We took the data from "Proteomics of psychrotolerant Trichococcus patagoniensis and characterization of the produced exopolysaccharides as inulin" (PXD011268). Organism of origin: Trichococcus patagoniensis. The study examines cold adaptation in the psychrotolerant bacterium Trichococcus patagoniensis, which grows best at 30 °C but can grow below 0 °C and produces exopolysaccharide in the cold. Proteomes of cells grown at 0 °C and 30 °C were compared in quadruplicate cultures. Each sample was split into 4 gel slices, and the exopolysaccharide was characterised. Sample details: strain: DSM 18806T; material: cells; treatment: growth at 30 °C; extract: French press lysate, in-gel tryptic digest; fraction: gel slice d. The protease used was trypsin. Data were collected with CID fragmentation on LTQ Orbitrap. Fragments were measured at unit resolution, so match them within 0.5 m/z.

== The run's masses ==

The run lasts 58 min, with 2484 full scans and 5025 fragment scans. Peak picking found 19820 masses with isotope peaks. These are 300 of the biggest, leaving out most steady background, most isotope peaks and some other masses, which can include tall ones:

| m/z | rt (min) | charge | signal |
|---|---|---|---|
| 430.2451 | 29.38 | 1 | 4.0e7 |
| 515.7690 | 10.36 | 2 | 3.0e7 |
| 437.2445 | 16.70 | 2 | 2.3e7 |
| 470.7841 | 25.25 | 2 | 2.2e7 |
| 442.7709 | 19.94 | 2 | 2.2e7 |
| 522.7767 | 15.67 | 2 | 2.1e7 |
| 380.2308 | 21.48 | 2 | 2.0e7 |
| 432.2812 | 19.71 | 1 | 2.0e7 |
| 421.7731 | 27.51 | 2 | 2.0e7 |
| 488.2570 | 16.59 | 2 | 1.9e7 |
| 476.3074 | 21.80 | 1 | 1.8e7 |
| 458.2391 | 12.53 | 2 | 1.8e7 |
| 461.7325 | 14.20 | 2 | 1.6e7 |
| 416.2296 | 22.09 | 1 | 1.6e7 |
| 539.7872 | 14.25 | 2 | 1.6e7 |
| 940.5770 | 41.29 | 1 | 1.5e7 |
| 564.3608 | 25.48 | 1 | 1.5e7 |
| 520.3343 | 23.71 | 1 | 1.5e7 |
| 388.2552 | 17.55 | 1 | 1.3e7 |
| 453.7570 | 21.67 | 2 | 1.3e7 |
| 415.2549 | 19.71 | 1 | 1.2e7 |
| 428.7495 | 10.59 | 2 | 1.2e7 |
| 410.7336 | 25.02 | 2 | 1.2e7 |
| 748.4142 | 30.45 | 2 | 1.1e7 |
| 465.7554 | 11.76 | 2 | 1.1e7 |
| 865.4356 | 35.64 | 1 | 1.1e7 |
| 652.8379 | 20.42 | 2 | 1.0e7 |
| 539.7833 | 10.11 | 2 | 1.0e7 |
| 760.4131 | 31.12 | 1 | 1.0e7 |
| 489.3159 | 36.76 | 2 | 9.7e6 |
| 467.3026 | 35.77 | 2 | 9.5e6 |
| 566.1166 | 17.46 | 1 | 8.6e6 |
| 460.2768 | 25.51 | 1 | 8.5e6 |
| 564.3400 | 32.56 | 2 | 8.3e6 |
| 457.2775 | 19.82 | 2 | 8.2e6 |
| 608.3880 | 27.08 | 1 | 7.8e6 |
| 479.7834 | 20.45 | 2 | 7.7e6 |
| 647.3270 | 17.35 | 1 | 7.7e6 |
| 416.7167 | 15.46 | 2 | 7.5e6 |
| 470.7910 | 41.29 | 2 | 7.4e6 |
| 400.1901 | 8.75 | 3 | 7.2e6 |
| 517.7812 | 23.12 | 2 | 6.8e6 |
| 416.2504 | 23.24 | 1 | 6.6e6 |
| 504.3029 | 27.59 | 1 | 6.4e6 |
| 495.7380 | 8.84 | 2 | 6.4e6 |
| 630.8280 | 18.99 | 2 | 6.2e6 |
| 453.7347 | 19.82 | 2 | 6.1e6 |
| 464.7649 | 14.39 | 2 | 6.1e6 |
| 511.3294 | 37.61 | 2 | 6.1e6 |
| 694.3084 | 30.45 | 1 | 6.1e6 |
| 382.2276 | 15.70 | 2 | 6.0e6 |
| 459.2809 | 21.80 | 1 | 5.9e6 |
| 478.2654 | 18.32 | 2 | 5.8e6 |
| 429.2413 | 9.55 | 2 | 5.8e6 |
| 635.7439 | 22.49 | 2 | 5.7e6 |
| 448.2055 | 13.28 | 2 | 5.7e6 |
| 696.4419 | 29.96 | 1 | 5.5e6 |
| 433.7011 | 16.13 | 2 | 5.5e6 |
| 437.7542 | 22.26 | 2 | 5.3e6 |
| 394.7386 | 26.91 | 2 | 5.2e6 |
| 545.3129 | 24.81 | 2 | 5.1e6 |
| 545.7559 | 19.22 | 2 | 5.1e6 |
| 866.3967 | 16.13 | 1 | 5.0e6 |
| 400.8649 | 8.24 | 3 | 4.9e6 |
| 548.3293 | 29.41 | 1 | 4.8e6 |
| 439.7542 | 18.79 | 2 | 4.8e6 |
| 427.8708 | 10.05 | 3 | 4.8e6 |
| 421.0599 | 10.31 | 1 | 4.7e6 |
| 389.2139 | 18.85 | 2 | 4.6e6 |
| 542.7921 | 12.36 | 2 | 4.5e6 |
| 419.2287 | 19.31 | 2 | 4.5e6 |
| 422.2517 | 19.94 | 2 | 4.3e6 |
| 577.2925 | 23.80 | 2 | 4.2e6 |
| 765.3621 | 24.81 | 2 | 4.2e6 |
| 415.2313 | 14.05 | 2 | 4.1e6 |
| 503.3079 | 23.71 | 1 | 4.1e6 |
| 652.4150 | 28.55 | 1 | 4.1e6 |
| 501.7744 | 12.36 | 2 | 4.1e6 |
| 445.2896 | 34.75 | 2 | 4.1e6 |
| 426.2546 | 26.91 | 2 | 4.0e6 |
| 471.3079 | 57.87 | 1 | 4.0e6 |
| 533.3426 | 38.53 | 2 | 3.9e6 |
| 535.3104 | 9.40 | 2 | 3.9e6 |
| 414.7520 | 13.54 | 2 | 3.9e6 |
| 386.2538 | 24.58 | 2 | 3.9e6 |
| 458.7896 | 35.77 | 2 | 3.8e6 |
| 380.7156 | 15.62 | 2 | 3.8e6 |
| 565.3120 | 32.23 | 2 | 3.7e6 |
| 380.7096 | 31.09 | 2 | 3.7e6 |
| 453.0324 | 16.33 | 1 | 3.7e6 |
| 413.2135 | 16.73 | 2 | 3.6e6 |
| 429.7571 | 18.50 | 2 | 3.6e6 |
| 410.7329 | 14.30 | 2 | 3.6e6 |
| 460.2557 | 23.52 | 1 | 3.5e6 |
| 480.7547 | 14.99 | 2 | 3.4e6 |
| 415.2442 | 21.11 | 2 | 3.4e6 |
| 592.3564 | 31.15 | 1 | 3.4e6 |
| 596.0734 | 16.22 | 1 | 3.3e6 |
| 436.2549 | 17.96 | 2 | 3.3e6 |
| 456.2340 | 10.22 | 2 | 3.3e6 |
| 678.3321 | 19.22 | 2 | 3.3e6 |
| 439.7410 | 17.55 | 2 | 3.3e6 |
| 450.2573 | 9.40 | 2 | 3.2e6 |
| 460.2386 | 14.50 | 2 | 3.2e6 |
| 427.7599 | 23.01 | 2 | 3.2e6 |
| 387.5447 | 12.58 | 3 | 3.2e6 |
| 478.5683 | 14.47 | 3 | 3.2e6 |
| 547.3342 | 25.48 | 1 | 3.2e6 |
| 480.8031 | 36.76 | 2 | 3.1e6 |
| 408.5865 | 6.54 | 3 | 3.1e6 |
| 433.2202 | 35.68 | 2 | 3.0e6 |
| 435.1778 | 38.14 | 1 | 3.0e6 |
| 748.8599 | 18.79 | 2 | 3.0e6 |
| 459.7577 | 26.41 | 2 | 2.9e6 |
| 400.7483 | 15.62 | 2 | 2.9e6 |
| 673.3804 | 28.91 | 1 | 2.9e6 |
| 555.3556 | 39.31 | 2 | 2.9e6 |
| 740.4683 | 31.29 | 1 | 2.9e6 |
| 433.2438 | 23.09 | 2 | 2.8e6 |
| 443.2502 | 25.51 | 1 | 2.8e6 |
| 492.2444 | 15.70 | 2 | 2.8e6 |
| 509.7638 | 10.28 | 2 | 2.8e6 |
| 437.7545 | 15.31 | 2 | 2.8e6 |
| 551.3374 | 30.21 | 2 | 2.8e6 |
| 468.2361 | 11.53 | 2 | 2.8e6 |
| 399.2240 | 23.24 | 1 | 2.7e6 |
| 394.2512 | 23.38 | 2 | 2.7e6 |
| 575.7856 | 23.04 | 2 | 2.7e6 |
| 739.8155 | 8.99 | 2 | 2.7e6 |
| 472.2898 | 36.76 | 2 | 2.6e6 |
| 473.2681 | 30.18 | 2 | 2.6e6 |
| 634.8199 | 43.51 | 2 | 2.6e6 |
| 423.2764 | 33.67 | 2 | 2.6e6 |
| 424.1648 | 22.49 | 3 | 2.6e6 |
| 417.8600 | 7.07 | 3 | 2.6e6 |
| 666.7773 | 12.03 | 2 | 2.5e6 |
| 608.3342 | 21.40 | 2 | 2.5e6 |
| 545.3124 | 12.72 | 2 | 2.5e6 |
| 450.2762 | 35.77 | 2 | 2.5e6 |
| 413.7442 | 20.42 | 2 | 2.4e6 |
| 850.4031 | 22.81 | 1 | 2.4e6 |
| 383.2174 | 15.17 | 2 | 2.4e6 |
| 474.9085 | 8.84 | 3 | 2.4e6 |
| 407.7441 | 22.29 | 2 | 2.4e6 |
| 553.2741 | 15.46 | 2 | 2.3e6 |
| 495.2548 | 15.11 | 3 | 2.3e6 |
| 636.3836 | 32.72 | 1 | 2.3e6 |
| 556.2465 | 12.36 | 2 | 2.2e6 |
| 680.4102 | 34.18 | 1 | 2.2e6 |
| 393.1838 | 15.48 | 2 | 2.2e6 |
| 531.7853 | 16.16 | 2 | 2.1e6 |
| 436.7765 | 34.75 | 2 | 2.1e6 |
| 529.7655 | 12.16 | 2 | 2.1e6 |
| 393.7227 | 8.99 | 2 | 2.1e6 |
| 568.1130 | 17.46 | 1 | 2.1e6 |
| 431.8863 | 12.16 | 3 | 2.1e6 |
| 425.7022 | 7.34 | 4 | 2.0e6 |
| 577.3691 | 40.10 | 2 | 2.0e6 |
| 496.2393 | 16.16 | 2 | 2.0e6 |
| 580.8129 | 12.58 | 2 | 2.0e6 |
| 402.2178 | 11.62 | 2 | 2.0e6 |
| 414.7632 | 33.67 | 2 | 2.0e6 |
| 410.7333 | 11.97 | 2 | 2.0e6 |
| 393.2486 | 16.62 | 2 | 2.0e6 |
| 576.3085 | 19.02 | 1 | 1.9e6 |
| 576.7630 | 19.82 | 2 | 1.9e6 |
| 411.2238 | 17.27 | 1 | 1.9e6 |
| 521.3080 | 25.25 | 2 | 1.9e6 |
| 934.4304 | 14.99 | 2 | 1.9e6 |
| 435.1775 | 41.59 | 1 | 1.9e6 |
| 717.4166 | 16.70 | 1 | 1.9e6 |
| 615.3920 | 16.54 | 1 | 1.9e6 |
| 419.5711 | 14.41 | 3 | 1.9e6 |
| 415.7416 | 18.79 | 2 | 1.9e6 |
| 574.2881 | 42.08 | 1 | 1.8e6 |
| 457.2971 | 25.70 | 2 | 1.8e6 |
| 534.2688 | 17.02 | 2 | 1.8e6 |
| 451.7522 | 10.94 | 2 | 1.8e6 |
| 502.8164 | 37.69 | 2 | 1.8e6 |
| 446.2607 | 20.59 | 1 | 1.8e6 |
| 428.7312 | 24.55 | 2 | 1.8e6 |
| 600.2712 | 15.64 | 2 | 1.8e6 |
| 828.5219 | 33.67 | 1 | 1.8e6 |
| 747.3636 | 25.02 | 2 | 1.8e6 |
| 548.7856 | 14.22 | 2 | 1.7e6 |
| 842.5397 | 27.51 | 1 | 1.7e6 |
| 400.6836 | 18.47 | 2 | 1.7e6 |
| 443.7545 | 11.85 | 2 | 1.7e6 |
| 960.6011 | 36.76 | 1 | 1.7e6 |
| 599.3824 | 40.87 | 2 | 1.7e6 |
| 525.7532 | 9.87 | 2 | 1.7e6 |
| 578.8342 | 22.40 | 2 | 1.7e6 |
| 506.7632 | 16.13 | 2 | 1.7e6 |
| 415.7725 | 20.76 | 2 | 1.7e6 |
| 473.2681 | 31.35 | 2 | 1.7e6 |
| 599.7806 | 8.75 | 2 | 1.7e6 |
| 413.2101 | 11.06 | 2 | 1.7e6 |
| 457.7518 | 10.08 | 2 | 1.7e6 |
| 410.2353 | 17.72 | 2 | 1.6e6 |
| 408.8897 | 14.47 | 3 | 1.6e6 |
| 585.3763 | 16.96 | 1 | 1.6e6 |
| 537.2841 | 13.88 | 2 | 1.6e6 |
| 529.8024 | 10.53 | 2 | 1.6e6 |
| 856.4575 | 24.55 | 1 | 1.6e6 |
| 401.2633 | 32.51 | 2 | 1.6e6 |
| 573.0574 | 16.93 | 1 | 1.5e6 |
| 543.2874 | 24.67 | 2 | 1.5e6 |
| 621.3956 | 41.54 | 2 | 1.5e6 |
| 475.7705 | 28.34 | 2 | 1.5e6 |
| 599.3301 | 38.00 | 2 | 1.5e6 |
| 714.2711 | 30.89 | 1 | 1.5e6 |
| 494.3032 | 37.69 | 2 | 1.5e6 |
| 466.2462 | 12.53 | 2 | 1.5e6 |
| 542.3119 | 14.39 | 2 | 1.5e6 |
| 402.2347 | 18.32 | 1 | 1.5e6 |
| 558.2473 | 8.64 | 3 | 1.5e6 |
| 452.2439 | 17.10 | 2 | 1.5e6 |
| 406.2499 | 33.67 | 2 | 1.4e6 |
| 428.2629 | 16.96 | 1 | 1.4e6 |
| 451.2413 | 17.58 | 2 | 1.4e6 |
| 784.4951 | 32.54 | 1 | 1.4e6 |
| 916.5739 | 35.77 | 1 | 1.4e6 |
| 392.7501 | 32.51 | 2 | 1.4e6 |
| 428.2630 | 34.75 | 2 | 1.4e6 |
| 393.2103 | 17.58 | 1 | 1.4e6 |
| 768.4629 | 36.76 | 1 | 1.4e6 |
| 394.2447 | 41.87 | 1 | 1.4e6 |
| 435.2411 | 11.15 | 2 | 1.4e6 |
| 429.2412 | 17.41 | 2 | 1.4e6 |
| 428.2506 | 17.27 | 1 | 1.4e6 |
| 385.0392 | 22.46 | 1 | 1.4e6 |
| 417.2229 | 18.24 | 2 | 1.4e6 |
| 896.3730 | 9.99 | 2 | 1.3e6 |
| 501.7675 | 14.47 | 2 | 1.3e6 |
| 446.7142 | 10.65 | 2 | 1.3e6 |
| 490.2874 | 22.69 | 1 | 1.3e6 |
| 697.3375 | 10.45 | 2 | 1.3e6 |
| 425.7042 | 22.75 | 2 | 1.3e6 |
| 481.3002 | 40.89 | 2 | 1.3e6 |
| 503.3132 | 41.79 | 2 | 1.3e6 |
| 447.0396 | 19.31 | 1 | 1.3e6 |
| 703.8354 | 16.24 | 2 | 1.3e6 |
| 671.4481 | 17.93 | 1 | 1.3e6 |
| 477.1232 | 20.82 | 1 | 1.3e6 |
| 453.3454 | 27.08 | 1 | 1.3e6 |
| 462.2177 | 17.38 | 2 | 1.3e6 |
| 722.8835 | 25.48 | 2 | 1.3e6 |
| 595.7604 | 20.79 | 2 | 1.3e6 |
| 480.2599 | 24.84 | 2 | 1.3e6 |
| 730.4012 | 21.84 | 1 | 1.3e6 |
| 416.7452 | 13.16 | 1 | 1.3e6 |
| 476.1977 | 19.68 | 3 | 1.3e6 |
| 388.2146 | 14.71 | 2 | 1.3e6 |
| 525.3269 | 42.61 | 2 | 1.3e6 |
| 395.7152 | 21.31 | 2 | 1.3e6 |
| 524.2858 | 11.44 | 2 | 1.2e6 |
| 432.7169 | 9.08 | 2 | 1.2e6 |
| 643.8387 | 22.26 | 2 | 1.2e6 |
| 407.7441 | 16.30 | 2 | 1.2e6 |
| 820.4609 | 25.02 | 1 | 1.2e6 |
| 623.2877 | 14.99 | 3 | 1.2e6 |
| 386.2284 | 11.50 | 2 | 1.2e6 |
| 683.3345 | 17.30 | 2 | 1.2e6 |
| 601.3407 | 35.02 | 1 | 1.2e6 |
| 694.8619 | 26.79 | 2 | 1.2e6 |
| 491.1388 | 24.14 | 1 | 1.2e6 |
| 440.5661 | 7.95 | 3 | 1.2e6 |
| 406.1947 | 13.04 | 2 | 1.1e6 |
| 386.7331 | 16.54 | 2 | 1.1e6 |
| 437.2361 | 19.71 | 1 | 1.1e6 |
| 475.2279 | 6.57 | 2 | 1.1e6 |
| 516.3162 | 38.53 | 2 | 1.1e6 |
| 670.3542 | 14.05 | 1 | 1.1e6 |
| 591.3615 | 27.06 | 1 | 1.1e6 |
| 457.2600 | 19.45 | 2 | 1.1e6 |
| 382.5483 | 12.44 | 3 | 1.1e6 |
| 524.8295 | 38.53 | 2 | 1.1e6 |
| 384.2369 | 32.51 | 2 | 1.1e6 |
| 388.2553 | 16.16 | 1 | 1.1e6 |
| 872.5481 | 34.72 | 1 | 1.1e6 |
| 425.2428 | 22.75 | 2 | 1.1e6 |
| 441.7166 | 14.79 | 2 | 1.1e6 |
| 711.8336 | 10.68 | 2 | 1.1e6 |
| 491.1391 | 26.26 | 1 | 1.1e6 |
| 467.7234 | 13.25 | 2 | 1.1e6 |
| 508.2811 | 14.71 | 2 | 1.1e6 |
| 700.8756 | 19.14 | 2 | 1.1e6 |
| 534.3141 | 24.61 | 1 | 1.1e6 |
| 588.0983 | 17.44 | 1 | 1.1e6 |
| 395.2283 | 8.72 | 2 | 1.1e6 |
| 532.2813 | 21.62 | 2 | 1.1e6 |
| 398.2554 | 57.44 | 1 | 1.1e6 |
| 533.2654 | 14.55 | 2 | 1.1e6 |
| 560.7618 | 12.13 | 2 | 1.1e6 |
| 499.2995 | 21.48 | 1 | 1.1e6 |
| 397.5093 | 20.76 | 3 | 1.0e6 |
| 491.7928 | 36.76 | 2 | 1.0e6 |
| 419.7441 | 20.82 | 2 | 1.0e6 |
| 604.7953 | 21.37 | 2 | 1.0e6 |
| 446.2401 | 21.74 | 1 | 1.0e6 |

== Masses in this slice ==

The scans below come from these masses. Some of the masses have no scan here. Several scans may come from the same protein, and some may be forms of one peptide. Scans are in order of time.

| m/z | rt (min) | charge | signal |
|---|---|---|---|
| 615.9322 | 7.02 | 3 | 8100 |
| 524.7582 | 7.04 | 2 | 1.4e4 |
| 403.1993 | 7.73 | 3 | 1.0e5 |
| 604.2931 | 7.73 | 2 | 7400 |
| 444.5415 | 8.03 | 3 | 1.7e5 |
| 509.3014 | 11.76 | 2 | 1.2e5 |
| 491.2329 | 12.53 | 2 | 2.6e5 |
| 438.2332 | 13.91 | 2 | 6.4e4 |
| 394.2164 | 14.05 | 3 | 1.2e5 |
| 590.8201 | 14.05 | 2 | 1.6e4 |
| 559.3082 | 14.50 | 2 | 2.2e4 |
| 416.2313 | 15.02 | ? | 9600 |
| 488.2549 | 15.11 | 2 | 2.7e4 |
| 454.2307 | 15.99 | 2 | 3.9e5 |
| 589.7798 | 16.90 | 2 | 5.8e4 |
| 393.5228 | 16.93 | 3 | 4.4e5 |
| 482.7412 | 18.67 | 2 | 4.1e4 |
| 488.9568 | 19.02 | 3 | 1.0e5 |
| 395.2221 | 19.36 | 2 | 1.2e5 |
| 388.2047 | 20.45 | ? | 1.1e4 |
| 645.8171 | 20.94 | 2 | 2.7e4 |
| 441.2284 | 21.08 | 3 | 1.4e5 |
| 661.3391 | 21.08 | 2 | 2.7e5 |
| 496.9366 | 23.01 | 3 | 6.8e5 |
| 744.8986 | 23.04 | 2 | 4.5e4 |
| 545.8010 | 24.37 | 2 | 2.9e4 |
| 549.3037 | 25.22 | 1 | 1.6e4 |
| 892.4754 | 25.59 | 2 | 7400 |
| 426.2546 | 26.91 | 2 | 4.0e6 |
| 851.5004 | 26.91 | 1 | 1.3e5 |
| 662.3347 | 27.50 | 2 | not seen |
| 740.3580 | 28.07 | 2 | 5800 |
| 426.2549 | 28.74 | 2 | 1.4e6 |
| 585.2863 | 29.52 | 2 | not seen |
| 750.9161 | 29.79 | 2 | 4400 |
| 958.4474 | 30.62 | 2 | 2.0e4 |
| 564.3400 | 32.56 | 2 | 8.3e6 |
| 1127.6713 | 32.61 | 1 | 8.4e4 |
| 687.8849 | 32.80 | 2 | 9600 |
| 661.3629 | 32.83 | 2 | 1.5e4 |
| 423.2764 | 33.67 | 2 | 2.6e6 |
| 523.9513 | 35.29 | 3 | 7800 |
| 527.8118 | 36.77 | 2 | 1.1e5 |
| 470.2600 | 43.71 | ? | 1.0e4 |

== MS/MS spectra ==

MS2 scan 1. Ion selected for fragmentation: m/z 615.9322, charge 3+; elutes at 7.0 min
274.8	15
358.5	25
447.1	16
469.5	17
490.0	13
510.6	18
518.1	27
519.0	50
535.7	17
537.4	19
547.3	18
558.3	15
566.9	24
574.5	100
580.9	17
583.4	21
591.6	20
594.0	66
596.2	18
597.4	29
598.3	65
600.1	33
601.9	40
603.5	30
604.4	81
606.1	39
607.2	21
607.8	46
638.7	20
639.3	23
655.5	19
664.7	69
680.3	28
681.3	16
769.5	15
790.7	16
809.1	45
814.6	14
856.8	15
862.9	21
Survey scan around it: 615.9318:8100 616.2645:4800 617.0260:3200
Peaks accounted for: 664.7 -> y11^2+, 598.3 -> b11^2+, 519.0 -> y9^2+, 809.1 -> b7, 518.1 -> b5, 583.4 -> y10^2+, 537.4 -> y4, 447.1 -> y7^2+
Candidate peptides: {"SSSQQYQGSNQNNTM[Oxidation]R": "very likely"}

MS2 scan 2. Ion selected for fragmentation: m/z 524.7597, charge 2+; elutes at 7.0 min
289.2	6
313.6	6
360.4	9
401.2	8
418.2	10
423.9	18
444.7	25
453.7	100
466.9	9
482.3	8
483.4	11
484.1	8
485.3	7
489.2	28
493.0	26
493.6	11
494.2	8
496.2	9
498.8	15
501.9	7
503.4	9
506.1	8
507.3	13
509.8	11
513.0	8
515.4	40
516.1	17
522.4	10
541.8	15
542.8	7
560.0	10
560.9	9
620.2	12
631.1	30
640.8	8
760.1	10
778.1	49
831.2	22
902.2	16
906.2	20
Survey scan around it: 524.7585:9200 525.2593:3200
Peaks accounted for: none
Candidate peptides: unassigned

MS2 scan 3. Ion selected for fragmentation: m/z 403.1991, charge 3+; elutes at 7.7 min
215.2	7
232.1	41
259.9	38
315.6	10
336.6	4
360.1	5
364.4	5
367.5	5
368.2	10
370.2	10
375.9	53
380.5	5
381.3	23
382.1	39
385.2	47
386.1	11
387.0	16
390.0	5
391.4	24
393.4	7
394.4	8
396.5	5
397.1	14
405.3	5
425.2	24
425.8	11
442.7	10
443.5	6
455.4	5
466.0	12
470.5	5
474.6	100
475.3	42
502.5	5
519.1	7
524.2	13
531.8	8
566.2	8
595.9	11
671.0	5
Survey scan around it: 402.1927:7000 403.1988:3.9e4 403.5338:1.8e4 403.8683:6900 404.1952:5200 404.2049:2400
Peaks accounted for: 474.6 -> y8^2+, 232.1 -> a2, 382.1 -> y6^2+, 425.2 -> y7^2+, 524.2 -> y9^2+, 466.0 -> y8-H2O^2+
Candidate peptides: {"C[Carbamidomethyl]VVSNEM[Oxidation]KPK": "near certain"}

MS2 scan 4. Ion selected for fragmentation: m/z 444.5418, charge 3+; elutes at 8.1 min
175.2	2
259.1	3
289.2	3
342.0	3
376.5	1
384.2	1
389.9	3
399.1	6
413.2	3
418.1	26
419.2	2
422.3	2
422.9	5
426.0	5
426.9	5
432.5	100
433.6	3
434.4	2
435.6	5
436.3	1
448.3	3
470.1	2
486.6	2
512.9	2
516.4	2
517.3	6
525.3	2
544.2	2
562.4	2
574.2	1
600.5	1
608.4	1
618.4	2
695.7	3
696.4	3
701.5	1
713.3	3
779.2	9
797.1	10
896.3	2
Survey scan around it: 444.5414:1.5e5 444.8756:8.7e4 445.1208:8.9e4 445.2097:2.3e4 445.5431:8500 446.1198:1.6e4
Peaks accounted for: 418.1 -> y3, 517.3 -> y4, 422.9 -> y7^2+, 342.0 -> b3-H2O, 696.4 -> b6-H2O, 289.2 -> y2, 544.2 -> y9^2+, 419.2 -> y3 iso1, 618.4 -> y5
Candidate peptides: {"EDDKPETVENR": "near certain"}

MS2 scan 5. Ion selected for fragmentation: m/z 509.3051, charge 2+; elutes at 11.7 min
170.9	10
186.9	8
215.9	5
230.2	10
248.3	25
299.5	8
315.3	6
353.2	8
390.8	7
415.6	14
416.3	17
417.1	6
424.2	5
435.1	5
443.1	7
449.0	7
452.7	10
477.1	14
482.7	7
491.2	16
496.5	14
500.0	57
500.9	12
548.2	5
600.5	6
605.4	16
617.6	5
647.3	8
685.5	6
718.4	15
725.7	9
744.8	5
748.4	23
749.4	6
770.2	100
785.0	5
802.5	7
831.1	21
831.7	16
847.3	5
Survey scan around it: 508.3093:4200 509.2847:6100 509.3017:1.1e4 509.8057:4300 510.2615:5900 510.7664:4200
Peaks accounted for: none
Candidate peptides: unknown

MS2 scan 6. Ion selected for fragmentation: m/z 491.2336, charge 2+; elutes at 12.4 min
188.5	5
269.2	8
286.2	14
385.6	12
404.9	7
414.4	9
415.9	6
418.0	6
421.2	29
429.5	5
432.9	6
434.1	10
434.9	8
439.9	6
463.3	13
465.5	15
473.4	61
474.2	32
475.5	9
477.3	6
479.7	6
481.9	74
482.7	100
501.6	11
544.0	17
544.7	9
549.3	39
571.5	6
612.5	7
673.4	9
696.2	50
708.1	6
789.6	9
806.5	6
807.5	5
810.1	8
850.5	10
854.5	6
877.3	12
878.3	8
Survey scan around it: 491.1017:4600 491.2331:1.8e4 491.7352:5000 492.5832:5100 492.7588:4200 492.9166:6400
Peaks accounted for: 482.7 -> prec-H2O^2+, 696.2 -> y5, 549.3 -> y4, 421.2 -> y3, 286.2 -> b3, 434.1 -> y7^2+, 269.2 -> b3-NH3
Candidate peptides: {"NGNFQM[Oxidation]VR": "near certain"}

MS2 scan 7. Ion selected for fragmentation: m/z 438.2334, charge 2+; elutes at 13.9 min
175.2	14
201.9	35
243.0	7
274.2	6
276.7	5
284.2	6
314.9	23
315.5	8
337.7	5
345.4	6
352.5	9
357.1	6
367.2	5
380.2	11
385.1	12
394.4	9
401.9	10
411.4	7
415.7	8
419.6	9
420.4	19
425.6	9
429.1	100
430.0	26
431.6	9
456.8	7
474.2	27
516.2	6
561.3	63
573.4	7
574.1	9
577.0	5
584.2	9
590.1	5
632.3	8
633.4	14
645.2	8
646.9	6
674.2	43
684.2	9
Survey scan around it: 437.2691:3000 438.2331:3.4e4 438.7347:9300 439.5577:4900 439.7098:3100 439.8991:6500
Peaks accounted for: 429.1 -> prec-H2O^2+, 561.3 -> y5, 674.2 -> y6, 201.9 -> b2, 474.2 -> y4, 314.9 -> b3, 175.2 -> y1, 385.1 -> b4-NH3, 401.9 -> b4, 684.2 -> b7-NH3, 584.2 -> b6-H2O, 345.4 -> y3, 274.2 -> y2, 337.7 -> y6^2+
Candidate peptides: {"SNLSEAVR": "near certain"}

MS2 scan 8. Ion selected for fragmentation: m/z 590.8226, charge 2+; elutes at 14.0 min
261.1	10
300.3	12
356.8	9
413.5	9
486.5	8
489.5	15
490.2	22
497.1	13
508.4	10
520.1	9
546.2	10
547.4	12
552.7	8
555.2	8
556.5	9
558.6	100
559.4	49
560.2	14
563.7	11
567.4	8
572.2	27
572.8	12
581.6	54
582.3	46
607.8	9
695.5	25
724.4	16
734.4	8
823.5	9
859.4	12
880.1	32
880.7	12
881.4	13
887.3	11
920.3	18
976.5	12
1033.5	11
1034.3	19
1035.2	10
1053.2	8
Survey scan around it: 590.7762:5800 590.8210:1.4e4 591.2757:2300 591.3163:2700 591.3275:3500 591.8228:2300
Peaks accounted for: 581.6 -> prec-H2O^2+, 880.1 -> y8, 490.2 -> y9^2+, 1034.3 -> b10, 920.3 -> b9, 547.4 -> y10^2+, 261.1 -> y2, 1035.2 -> b10 iso1, 823.5 -> y7, 555.2 -> b6-H2O
Candidate peptides: {"SNVGKSSFINK": "near certain"}

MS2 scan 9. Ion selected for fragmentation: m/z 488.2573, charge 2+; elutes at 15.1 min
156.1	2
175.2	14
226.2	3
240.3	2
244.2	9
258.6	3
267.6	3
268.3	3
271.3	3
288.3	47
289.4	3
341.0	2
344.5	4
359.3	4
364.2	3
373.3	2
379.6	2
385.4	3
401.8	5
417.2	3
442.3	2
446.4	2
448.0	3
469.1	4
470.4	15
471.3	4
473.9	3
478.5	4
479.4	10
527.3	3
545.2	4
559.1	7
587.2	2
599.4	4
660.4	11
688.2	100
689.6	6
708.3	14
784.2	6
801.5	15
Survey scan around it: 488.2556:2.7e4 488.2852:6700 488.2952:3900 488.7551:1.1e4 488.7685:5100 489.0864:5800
Peaks accounted for: 688.2 -> b5, 288.3 -> y2, 801.5 -> b6, 175.2 -> y1, 708.3 -> y5, 660.4 -> a5, 479.4 -> prec-H2O^2+, 559.1 -> b4, 545.2 -> y4, 417.2 -> y3, 527.3 -> y4-H2O, 240.3 -> a2
Candidate peptides: {"[Gln->pyro-Glu]-QRYQEIR": "near certain"}

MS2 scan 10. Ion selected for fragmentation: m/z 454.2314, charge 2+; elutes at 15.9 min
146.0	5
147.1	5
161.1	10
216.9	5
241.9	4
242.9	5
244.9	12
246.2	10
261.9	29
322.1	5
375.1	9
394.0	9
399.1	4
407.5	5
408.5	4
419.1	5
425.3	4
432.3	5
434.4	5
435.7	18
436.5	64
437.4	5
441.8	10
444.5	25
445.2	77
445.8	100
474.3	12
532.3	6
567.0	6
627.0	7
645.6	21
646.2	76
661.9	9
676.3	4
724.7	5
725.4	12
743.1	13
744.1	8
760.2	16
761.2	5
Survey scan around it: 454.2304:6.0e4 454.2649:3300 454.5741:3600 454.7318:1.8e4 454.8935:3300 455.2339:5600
Peaks accounted for: 445.2 -> prec-H2O^2+, 646.2 -> y6, 261.9 -> b2, 760.2 -> y7, 743.1 -> b7-H2O or y7-NH3, 244.9 -> b2-NH3, 474.3 -> y4, 375.1 -> y3, 147.1 -> y1
Candidate peptides: {"FNGDVEVK": "near certain"}

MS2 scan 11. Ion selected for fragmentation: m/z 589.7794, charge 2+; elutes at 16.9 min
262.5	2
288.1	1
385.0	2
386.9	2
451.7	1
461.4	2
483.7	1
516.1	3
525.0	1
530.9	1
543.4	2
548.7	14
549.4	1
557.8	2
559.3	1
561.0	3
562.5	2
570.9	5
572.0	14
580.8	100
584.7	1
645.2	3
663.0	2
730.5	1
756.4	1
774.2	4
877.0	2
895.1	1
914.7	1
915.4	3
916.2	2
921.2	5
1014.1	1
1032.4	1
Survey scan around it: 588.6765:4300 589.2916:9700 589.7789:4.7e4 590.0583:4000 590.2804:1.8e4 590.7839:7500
Peaks accounted for: 580.8 -> prec-H2O^2+, 921.2 -> y7, 774.2 -> y6, 645.2 -> y5, 516.1 -> b4-H2O, 461.4 -> y7^2+
Candidate peptides: {"EQFEM[Oxidation]LTHK": "near certain"}

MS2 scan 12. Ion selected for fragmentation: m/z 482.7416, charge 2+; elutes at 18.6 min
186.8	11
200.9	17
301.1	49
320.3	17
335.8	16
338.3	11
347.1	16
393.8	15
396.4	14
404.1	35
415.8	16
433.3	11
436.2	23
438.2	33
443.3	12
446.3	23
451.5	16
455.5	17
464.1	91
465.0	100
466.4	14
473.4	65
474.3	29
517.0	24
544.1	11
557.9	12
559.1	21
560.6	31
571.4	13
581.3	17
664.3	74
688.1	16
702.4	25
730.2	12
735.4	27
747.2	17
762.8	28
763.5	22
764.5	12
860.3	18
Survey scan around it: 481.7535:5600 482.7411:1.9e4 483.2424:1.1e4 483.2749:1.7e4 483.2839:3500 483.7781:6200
Peaks accounted for: 664.3 -> y6, 473.4 -> prec-H2O^2+, 301.1 -> b3, 404.1 -> y4, 438.2 -> b8^2+, 517.0 -> y5, 747.2 -> b7, 347.1 -> y3, 730.2 -> b7-NH3, 544.1 -> b5-NH3
Candidate peptides: {"NGEFIGEKA": "near certain"}

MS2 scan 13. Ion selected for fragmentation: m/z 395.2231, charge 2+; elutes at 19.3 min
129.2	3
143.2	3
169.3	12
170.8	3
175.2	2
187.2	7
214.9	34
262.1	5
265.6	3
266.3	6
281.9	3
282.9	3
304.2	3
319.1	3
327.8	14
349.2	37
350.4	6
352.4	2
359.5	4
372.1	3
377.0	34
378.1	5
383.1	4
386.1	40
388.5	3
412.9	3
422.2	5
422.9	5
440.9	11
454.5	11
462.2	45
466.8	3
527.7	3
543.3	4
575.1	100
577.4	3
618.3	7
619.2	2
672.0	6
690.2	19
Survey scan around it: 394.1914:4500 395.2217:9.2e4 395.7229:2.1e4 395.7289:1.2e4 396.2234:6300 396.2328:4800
Peaks accounted for: 575.1 -> y5, 462.2 -> y4, 386.1 -> prec-H2O^2+, 349.2 -> y3, 214.9 -> b2, 690.2 -> y6, 327.8 -> b3, 440.9 -> b4, 350.4 -> y3 iso1, 262.1 -> y2
Candidate peptides: {"VDLISDK": "near certain"}

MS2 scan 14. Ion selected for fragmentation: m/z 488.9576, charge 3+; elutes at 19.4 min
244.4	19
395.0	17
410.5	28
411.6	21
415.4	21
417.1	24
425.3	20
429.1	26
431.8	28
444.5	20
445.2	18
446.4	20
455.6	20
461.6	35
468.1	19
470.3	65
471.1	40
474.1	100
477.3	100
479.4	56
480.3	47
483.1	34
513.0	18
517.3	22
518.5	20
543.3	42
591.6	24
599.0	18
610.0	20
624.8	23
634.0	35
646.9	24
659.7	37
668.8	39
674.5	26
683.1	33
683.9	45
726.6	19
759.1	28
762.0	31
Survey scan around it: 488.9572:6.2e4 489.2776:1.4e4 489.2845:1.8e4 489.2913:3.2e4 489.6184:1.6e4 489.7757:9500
Peaks accounted for: 543.3 -> y5, 668.8 -> y13^2+, 659.7 -> b13^2+, 461.6 -> b9^2+, 483.1 -> prec-H2O^3+, 429.1 -> b4, 446.4 -> y13^3+
Candidate peptides: {"KDGKSFSTALLLGK": "very likely"}

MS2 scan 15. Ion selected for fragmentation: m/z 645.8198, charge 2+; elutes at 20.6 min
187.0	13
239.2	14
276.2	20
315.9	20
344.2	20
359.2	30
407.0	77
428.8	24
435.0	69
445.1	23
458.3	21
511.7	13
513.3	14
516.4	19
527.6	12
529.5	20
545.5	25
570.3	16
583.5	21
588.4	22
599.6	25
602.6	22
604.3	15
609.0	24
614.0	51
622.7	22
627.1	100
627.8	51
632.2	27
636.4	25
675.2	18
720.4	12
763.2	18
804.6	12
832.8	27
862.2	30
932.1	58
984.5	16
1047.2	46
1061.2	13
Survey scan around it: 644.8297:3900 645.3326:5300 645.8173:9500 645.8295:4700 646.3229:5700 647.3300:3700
Peaks accounted for: 932.1 -> b9, 1047.2 -> b10, 359.2 -> y3, 862.2 -> y8, 428.8 -> b4, 588.4 -> y11^2+, 315.9 -> b3, 675.2 -> b6, 763.2 -> y7, 187.0 -> b2
Candidate peptides: {"DAEIVM[Oxidation]SAVDPK": "near certain"}

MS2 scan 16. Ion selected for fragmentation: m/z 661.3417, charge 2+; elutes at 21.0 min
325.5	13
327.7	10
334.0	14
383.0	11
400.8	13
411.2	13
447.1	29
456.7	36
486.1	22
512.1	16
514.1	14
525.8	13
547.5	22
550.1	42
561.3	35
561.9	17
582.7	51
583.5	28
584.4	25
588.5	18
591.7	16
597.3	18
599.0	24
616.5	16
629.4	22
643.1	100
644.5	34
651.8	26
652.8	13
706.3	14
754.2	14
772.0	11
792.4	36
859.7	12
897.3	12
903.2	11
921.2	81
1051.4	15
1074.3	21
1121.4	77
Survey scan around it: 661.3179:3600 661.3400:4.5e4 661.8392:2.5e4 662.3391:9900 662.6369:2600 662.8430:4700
Peaks accounted for: 921.2 -> y8, 1121.4 -> y10, 550.1 -> y5, 792.4 -> y7, 561.3 -> y10^2+, 512.1 -> b5-H2O, 754.2 -> b7-H2O, 383.0 -> b4-H2O
Candidate peptides: {"TVTVEEINAAM[Oxidation]K": "very likely"}

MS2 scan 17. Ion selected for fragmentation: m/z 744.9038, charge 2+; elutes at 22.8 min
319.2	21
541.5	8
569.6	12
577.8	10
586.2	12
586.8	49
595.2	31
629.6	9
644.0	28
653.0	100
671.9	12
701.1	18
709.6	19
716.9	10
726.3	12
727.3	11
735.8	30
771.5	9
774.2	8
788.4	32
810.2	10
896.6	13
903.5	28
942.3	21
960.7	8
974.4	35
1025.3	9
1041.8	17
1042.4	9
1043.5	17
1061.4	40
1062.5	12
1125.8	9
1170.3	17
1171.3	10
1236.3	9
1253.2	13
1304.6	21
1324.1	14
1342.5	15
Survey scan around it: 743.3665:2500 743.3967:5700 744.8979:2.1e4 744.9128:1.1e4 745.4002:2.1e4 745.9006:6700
Peaks accounted for: 653.0 -> y12^2+, 1061.4 -> y10, 974.4 -> y9, 788.4 -> y7, 595.2 -> y11^2+, 735.8 -> prec-H2O^2+, 903.5 -> y8, 319.2 -> y3, 1304.6 -> y12, 942.3 -> b9, 709.6 -> y13^2+, 701.1 -> b7, 1170.3 -> b11, 1043.5 -> y10-H2O, 1342.5 -> b13, 671.9 -> b13^2+, 1062.5 -> y10 iso1, 586.2 -> b6, 1171.3 -> b11 iso1
Candidate peptides: {"ALDQSADKIVETAK": "near certain"}

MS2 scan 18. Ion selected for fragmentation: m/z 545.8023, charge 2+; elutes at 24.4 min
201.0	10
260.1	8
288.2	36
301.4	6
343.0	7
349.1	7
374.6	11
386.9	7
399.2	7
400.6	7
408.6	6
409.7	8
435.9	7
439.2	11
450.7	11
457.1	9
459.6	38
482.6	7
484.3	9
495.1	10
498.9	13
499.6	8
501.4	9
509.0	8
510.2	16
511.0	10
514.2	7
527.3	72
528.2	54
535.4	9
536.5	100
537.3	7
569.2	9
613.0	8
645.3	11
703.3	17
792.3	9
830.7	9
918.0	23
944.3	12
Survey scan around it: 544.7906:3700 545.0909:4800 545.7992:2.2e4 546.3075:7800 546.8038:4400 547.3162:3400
Peaks accounted for: 536.5 -> prec-H2O^2+, 459.6 -> y8^2+, 703.3 -> y6, 944.3 -> b9
Candidate peptides: {"TASQC[Carbamidomethyl]IGILK": "toss-up"}

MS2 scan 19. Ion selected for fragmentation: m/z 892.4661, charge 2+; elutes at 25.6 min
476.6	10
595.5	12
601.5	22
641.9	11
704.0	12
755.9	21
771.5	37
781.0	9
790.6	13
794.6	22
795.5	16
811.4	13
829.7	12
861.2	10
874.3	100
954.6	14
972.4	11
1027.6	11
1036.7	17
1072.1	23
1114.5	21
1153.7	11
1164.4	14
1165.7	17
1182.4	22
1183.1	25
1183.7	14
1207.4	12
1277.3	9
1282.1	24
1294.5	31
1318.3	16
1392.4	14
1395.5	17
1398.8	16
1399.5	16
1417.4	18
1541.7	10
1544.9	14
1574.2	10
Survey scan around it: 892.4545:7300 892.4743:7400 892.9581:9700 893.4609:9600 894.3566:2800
Peaks accounted for: 1294.5 -> y12, 1417.4 -> b14, 1395.5 -> y13, 1207.4 -> y11, 972.4 -> b10-NH3, 861.2 -> b9
Candidate peptides: {"VSTTTSNGLQTVEVYGK": "very likely"}

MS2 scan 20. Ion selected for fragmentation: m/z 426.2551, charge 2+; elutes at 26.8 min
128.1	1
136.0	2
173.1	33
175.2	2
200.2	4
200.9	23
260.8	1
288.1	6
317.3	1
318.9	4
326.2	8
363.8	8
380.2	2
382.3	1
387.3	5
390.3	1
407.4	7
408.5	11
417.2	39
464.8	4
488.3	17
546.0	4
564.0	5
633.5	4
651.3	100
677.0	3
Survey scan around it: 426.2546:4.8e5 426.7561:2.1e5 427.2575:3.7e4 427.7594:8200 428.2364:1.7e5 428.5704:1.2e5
Peaks accounted for: 651.3 -> y5, 417.2 -> prec-H2O^2+, 173.1 -> a2, 200.9 -> b2, 488.3 -> y4, 363.8 -> b3, 326.2 -> y5^2+, 288.1 -> y2, 564.0 -> b5, 387.3 -> y3, 546.0 -> b5-H2O, 136.0 -> immonium Y, 175.2 -> y1
Candidate peptides: {"SLYTVIR": "near certain"}

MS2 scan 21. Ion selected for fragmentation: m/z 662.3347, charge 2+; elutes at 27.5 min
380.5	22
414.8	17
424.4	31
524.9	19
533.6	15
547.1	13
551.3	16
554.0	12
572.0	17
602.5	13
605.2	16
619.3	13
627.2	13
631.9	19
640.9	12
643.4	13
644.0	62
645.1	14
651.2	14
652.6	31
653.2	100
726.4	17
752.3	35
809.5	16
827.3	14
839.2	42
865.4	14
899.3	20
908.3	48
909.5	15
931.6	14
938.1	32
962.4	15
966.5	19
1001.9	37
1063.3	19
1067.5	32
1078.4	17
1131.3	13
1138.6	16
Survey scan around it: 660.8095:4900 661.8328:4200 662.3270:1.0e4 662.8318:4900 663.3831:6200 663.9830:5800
Peaks accounted for: 653.2 -> prec-H2O^2+, 752.3 -> y6, 1067.5 -> y9, 966.5 -> y8, 726.4 -> b8-H2O, 1138.6 -> y10, 605.2 -> y11^2+, 865.4 -> y7, 651.2 -> y5
Candidate peptides: {"NAATTLTAEEFR": "near certain"}

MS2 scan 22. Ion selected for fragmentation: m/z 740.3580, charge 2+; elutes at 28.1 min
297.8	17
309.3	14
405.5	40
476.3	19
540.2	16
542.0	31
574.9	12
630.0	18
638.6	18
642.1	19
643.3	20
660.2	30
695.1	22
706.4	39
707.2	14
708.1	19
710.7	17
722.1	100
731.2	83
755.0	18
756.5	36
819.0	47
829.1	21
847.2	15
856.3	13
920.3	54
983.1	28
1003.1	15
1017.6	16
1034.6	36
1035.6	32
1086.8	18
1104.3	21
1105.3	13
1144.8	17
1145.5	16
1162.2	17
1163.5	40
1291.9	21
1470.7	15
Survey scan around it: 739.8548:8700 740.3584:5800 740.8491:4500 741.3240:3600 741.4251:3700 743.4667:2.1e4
Peaks accounted for: 731.2 -> prec-H2O^2+, 920.3 -> y8, 819.0 -> y7, 1163.5 -> y10, 706.4 -> y6, 1034.6 -> y9, 660.2 -> b6, 1104.3 -> b10, 643.3 -> b6-NH3, 476.3 -> y4, 638.6 -> y11^2+, 1145.5 -> y10-H2O, 707.2 -> y6 iso1, 856.3 -> b8-H2O, 1105.3 -> b10 iso1
Candidate peptides: {"DSLENTLTETEAR picked at isotope +1": "very likely"}

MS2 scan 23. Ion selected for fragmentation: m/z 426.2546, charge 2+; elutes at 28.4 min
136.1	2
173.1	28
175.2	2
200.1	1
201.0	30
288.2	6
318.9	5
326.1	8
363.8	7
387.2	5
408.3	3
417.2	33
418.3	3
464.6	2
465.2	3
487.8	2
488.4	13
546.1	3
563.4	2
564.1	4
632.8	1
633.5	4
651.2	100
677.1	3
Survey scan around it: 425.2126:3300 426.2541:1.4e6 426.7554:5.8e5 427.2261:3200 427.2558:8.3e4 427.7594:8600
Same precursor as scan 20, but 2 min later. Recurring here: that scan's b2, b5, y1, y2, y3, y4, y5 and y5^2+.
Peaks accounted for: 651.2 -> y5, 417.2 -> prec-H2O^2+, 201.0 -> b2, 173.1 -> a2, 488.4 -> y4, 326.1 -> y5^2+, 288.2 -> y2, 387.2 -> y3, 564.1 -> b5, 546.1 -> b5-H2O, 465.2 -> b4, 677.1 -> b6, 175.2 -> y1, 136.1 -> immonium Y
Candidate peptides: {"SLYTVIR": "near certain"}

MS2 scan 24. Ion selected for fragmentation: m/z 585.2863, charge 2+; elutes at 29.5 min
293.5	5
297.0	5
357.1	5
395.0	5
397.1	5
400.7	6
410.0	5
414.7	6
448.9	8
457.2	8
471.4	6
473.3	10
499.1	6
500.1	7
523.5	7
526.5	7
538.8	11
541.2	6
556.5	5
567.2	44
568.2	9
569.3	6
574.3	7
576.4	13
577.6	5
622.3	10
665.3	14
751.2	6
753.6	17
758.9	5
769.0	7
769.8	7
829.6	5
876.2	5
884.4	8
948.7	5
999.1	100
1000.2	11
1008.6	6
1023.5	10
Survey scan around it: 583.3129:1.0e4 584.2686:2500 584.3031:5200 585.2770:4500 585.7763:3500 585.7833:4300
Peaks accounted for: 999.1 -> y8, 576.4 -> prec-H2O^2+, 1000.2 -> y8 iso1, 622.3 -> y5, 1023.5 -> b9, 884.4 -> y7, 876.2 -> b8
Candidate peptides: {"AVDDFEAQFK": "very likely"}

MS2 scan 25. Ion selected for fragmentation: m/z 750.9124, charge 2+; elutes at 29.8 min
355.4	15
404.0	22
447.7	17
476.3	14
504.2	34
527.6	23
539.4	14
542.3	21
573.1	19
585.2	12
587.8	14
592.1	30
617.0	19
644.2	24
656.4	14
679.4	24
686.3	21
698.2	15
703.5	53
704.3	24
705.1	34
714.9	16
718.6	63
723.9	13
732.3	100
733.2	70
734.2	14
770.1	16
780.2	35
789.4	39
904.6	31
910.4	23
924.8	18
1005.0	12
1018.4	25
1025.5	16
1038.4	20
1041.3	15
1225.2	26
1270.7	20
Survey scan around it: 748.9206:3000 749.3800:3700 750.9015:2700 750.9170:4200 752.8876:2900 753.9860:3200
Peaks accounted for: 904.6 -> y8, 1018.4 -> y9, 704.3 -> y6, 910.4 -> b8, 686.3 -> y6-H2O, 1025.5 -> b9, 476.3 -> y4
Candidate peptides: {"LQQLNAELDTVTR": "very likely"}

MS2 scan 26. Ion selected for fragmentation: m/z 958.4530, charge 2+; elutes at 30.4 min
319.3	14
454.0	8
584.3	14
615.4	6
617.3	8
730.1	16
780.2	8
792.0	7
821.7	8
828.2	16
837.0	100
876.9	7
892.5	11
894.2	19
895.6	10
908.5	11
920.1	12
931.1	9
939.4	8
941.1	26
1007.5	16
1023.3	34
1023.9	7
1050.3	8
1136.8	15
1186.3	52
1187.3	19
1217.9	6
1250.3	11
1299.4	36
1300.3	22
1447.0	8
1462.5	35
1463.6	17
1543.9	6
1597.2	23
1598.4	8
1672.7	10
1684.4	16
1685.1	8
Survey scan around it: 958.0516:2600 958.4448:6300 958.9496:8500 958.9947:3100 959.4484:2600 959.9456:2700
Peaks accounted for: 837.0 -> y14^2+, 1186.3 -> y10, 1299.4 -> y11, 1462.5 -> y12, 1023.3 -> y9, 1300.3 -> y11 iso1, 1187.3 -> y10 iso1, 1463.6 -> y12 iso1, 1684.4 -> b14, 730.1 -> b6, 908.5 -> y8, 1250.3 -> b10, 1672.7 -> y14, 454.0 -> b4, 780.2 -> y7, 617.3 -> b5
Candidate peptides: {"DQPIYLYDQNSM[Oxidation]LSGR": "near certain"}

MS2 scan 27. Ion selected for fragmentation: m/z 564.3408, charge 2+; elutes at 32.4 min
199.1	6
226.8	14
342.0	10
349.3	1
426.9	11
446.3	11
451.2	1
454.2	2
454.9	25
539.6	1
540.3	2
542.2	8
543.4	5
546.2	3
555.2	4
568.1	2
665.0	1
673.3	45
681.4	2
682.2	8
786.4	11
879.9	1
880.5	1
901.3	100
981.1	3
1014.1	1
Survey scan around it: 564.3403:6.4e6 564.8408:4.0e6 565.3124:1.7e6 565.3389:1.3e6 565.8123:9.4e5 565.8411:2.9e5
Peaks accounted for: 901.3 -> y8, 673.3 -> y6, 454.9 -> b4, 226.8 -> b2, 786.4 -> y7, 446.3 -> y4, 426.9 -> a4, 342.0 -> b3, 682.2 -> b6, 542.2 -> y5-H2O, 199.1 -> a2, 555.2 -> prec-H2O^2+, 981.1 -> b9, 568.1 -> b5
Candidate peptides: {"LIDIINPTTK": "near certain"}

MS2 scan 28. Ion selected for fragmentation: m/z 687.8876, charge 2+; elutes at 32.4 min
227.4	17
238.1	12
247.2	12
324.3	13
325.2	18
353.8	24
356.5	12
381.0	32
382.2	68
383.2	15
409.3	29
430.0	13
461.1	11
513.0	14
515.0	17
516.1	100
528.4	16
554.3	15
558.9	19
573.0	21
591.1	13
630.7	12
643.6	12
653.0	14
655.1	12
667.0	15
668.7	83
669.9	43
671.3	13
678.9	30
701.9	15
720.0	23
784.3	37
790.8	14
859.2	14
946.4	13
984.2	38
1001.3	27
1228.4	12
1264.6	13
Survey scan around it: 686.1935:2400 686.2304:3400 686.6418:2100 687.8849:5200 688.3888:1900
Peaks accounted for: 984.2 -> y9, 784.3 -> y7, 678.9 -> prec-H2O^2+, 1001.3 -> b10, 720.0 -> b7, 573.0 -> b6-H2O, 591.1 -> b6, 1228.4 -> b12, 655.1 -> y6
Candidate peptides: {"GAYVSLEPALVQK": "very likely"}

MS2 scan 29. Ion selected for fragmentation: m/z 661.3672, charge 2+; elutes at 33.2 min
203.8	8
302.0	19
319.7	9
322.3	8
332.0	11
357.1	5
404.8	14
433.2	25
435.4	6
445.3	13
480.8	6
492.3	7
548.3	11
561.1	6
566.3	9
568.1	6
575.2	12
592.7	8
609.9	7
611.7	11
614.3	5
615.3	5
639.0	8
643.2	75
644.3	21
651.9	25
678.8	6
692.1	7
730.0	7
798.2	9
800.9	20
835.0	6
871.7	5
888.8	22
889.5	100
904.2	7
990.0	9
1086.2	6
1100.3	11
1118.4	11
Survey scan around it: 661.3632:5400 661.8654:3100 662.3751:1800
Peaks accounted for: 889.5 -> y8, 433.2 -> b4, 302.0 -> b3-H2O, 445.3 -> y4 or y8^2+, 575.2 -> y10^2+, 1118.4 -> b10, 332.0 -> y3, 1100.3 -> b10-H2O, 566.3 -> y10-H2O^2+, 203.8 -> y2
Candidate peptides: {"ATFLPM[Oxidation]TVIQGK": "near certain"}

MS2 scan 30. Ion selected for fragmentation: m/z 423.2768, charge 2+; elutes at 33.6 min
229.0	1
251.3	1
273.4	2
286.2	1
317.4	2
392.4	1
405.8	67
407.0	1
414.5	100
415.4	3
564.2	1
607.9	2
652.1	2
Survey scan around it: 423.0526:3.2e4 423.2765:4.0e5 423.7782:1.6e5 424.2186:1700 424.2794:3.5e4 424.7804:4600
Peaks accounted for: none
Candidate peptides: unassigned

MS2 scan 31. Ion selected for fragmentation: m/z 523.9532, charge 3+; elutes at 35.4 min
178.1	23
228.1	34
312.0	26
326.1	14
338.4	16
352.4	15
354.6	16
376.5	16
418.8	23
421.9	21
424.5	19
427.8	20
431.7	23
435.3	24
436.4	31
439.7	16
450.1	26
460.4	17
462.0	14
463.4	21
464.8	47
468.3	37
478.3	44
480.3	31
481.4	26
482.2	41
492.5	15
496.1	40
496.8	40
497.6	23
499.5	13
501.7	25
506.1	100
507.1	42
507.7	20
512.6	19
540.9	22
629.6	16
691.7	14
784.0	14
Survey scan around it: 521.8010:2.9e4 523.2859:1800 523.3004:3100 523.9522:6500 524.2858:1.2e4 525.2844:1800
Peaks accounted for: none
Candidate peptides: none found

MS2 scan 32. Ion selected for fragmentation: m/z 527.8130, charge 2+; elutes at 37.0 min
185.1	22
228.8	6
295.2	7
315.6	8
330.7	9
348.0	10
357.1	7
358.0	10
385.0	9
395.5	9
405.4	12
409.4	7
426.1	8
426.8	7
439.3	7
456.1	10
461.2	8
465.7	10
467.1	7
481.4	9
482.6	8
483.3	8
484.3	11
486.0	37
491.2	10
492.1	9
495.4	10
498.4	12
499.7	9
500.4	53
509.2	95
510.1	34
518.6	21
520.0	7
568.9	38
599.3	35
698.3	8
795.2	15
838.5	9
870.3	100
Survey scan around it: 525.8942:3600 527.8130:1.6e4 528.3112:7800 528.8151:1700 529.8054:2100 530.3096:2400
Peaks accounted for: 870.3 -> y8, 486.0 -> y4, 599.3 -> y5, 185.1 -> b2, 518.6 -> prec-H2O^2+, 795.2 -> b8, 456.1 -> b5, 698.3 -> y6, 483.3 -> y9-H2O^2+, 357.1 -> b4, 426.8 -> y8-H2O^2+
Candidate peptides: {"AIGDVLPELK": "near certain"}

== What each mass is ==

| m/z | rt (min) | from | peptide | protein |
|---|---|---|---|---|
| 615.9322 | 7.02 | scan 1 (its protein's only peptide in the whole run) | SSSQQYQGSNQNNTM[Oxidation]R | Single-stranded DNA-binding protein (A0A2T5ILQ9) (rests on one peptide) |
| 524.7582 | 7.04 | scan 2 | unlabelled | - |
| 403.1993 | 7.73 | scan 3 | C[Carbamidomethyl]VVSNEM[Oxidation]KPK | YlxR domain-containing protein (A0A2T5IKA5) |
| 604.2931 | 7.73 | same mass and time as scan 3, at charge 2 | C[Carbamidomethyl]VVSNEM[Oxidation]KPK | YlxR domain-containing protein (A0A2T5IKA5) |
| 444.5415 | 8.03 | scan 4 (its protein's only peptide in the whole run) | EDDKPETVENR | adk (rests on one peptide) |
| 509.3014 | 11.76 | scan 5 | unlabelled | - |
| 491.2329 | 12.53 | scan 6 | NGNFQM[Oxidation]VR | Putative enzyme in amino acid metabolism (A0A2T5IR93) |
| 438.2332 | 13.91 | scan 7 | SNLSEAVR | smc |
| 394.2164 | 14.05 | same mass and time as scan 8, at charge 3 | SNVGKSSFINK | engB |
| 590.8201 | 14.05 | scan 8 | SNVGKSSFINK | engB |
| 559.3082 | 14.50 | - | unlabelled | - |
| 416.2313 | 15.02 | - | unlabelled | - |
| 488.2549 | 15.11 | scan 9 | [Gln->pyro-Glu]-QRYQEIR | Rhodanese-related sulfurtransferase (A0A2T5ILE6) |
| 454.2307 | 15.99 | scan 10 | FNGDVEVK | Glyceraldehyde-3-phosphate dehydrogenase (A0A2T5IN64) |
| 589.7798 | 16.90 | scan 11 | EQFEM[Oxidation]LTHK | rpsJ |
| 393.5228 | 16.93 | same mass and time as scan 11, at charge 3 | EQFEM[Oxidation]LTHK | rpsJ |
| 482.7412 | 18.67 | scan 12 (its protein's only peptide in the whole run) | NGEFIGEKA | 4-oxalocrotonate tautomerase (A0A2T5IF14) (rests on one peptide) |
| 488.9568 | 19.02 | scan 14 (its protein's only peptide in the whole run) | KDGKSFSTALLLGK | DNA topoisomerase (A0A2T5ICN8) (rests on one peptide) |
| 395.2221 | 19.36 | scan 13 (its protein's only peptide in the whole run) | VDLISDK | Uncharacterized protein DUF2812 (A0A2T5IMU6) (rests on one peptide) |
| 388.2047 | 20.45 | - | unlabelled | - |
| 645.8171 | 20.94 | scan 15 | DAEIVM[Oxidation]SAVDPK | engB |
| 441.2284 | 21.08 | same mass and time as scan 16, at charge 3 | TVTVEEINAAM[Oxidation]K | Glyceraldehyde-3-phosphate dehydrogenase (A0A2T5IN64) |
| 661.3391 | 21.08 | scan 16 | TVTVEEINAAM[Oxidation]K | Glyceraldehyde-3-phosphate dehydrogenase (A0A2T5IN64) |
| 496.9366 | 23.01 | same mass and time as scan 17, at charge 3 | ALDQSADKIVETAK | rpsJ |
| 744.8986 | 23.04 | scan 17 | ALDQSADKIVETAK | rpsJ |
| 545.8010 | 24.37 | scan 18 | TASQC[Carbamidomethyl]IGILK (uncertain) | smc, if the peptide is right |
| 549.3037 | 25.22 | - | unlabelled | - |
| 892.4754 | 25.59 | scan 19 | VSTTTSNGLQTVEVYGK | Putative enzyme in amino acid metabolism (A0A2T5IR93) |
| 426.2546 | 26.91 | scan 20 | SLYTVIR | rpsJ |
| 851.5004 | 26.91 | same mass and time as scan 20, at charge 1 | SLYTVIR | rpsJ |
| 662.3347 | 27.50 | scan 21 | NAATTLTAEEFR | Rhodanese-related sulfurtransferase (A0A2T5ILE6) |
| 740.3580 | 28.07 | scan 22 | DSLENTLTETEAR picked at isotope +1 | - |
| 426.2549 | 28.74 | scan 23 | SLYTVIR | rpsJ |
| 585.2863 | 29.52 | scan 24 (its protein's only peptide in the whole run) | AVDDFEAQFK | Flavodoxin (A0A2T5IQ10) (rests on one peptide) |
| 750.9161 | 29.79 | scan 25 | LQQLNAELDTVTR | smc |
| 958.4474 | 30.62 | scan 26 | DQPIYLYDQNSM[Oxidation]LSGR | Rhodanese-related sulfurtransferase (A0A2T5ILE6) |
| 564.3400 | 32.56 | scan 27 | LIDIINPTTK | rpsJ |
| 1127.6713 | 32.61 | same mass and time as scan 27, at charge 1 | LIDIINPTTK | rpsJ |
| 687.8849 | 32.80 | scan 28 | GAYVSLEPALVQK | YlxR domain-containing protein (A0A2T5IKA5) |
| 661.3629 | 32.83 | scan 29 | ATFLPM[Oxidation]TVIQGK | smc |
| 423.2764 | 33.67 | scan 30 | probably a PEG-type polymer or detergent, in a series 44.026 Da apart in neutral mass | - |
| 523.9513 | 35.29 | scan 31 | unlabelled | - |
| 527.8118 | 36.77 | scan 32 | AIGDVLPELK | Glyceraldehyde-3-phosphate dehydrogenase (A0A2T5IN64) |
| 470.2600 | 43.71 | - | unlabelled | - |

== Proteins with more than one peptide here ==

- Scans 3 and 28: 2 peptides of YlxR domain-containing protein (C8U37_1095, A0A2T5IKA5). These scans cover residues 11-20 and 46-58 of its 94 residues.
- Scans 6 and 19: 2 peptides of Putative enzyme in amino acid metabolism (C8U37_101173, A0A2T5IR93). These scans cover residues 37-44 and 71-87 of its 115 residues.
- Scans 7, 25 and 29: 3 peptides of Chromosome partition protein Smc (smc, A0A2T5IAD7). These scans cover residues 38-45, 469-481 and 572-583 of its 1186 residues. Scan 18 may belong here too.
- Scans 8 and 15: 2 peptides of Probable GTP-binding protein EngB (engB, A0A2T5ILL3). These scans cover residues 5-16 and 32-42 of its 202 residues.
- Scans 9, 21 and 26: 3 peptides of Rhodanese-related sulfurtransferase (C8U37_10719, A0A2T5ILE6). These scans cover residues 33-44, 79-85 and 87-102 of its 133 residues.
- Scans 10, 16 and 32: 3 peptides of Glyceraldehyde-3-phosphate dehydrogenase (C8U37_105161, A0A2T5IN64). These scans cover residues 54-61, 216-225 and 252-263 of its 333 residues.
- Scans 11, 17, 20, 23 and 27: 4 peptides of Small ribosomal subunit protein uS10 (rpsJ, A0A2T5IPA1). These scans cover residues 17-30, 47-53, 63-71 and 73-82 of its 102 residues.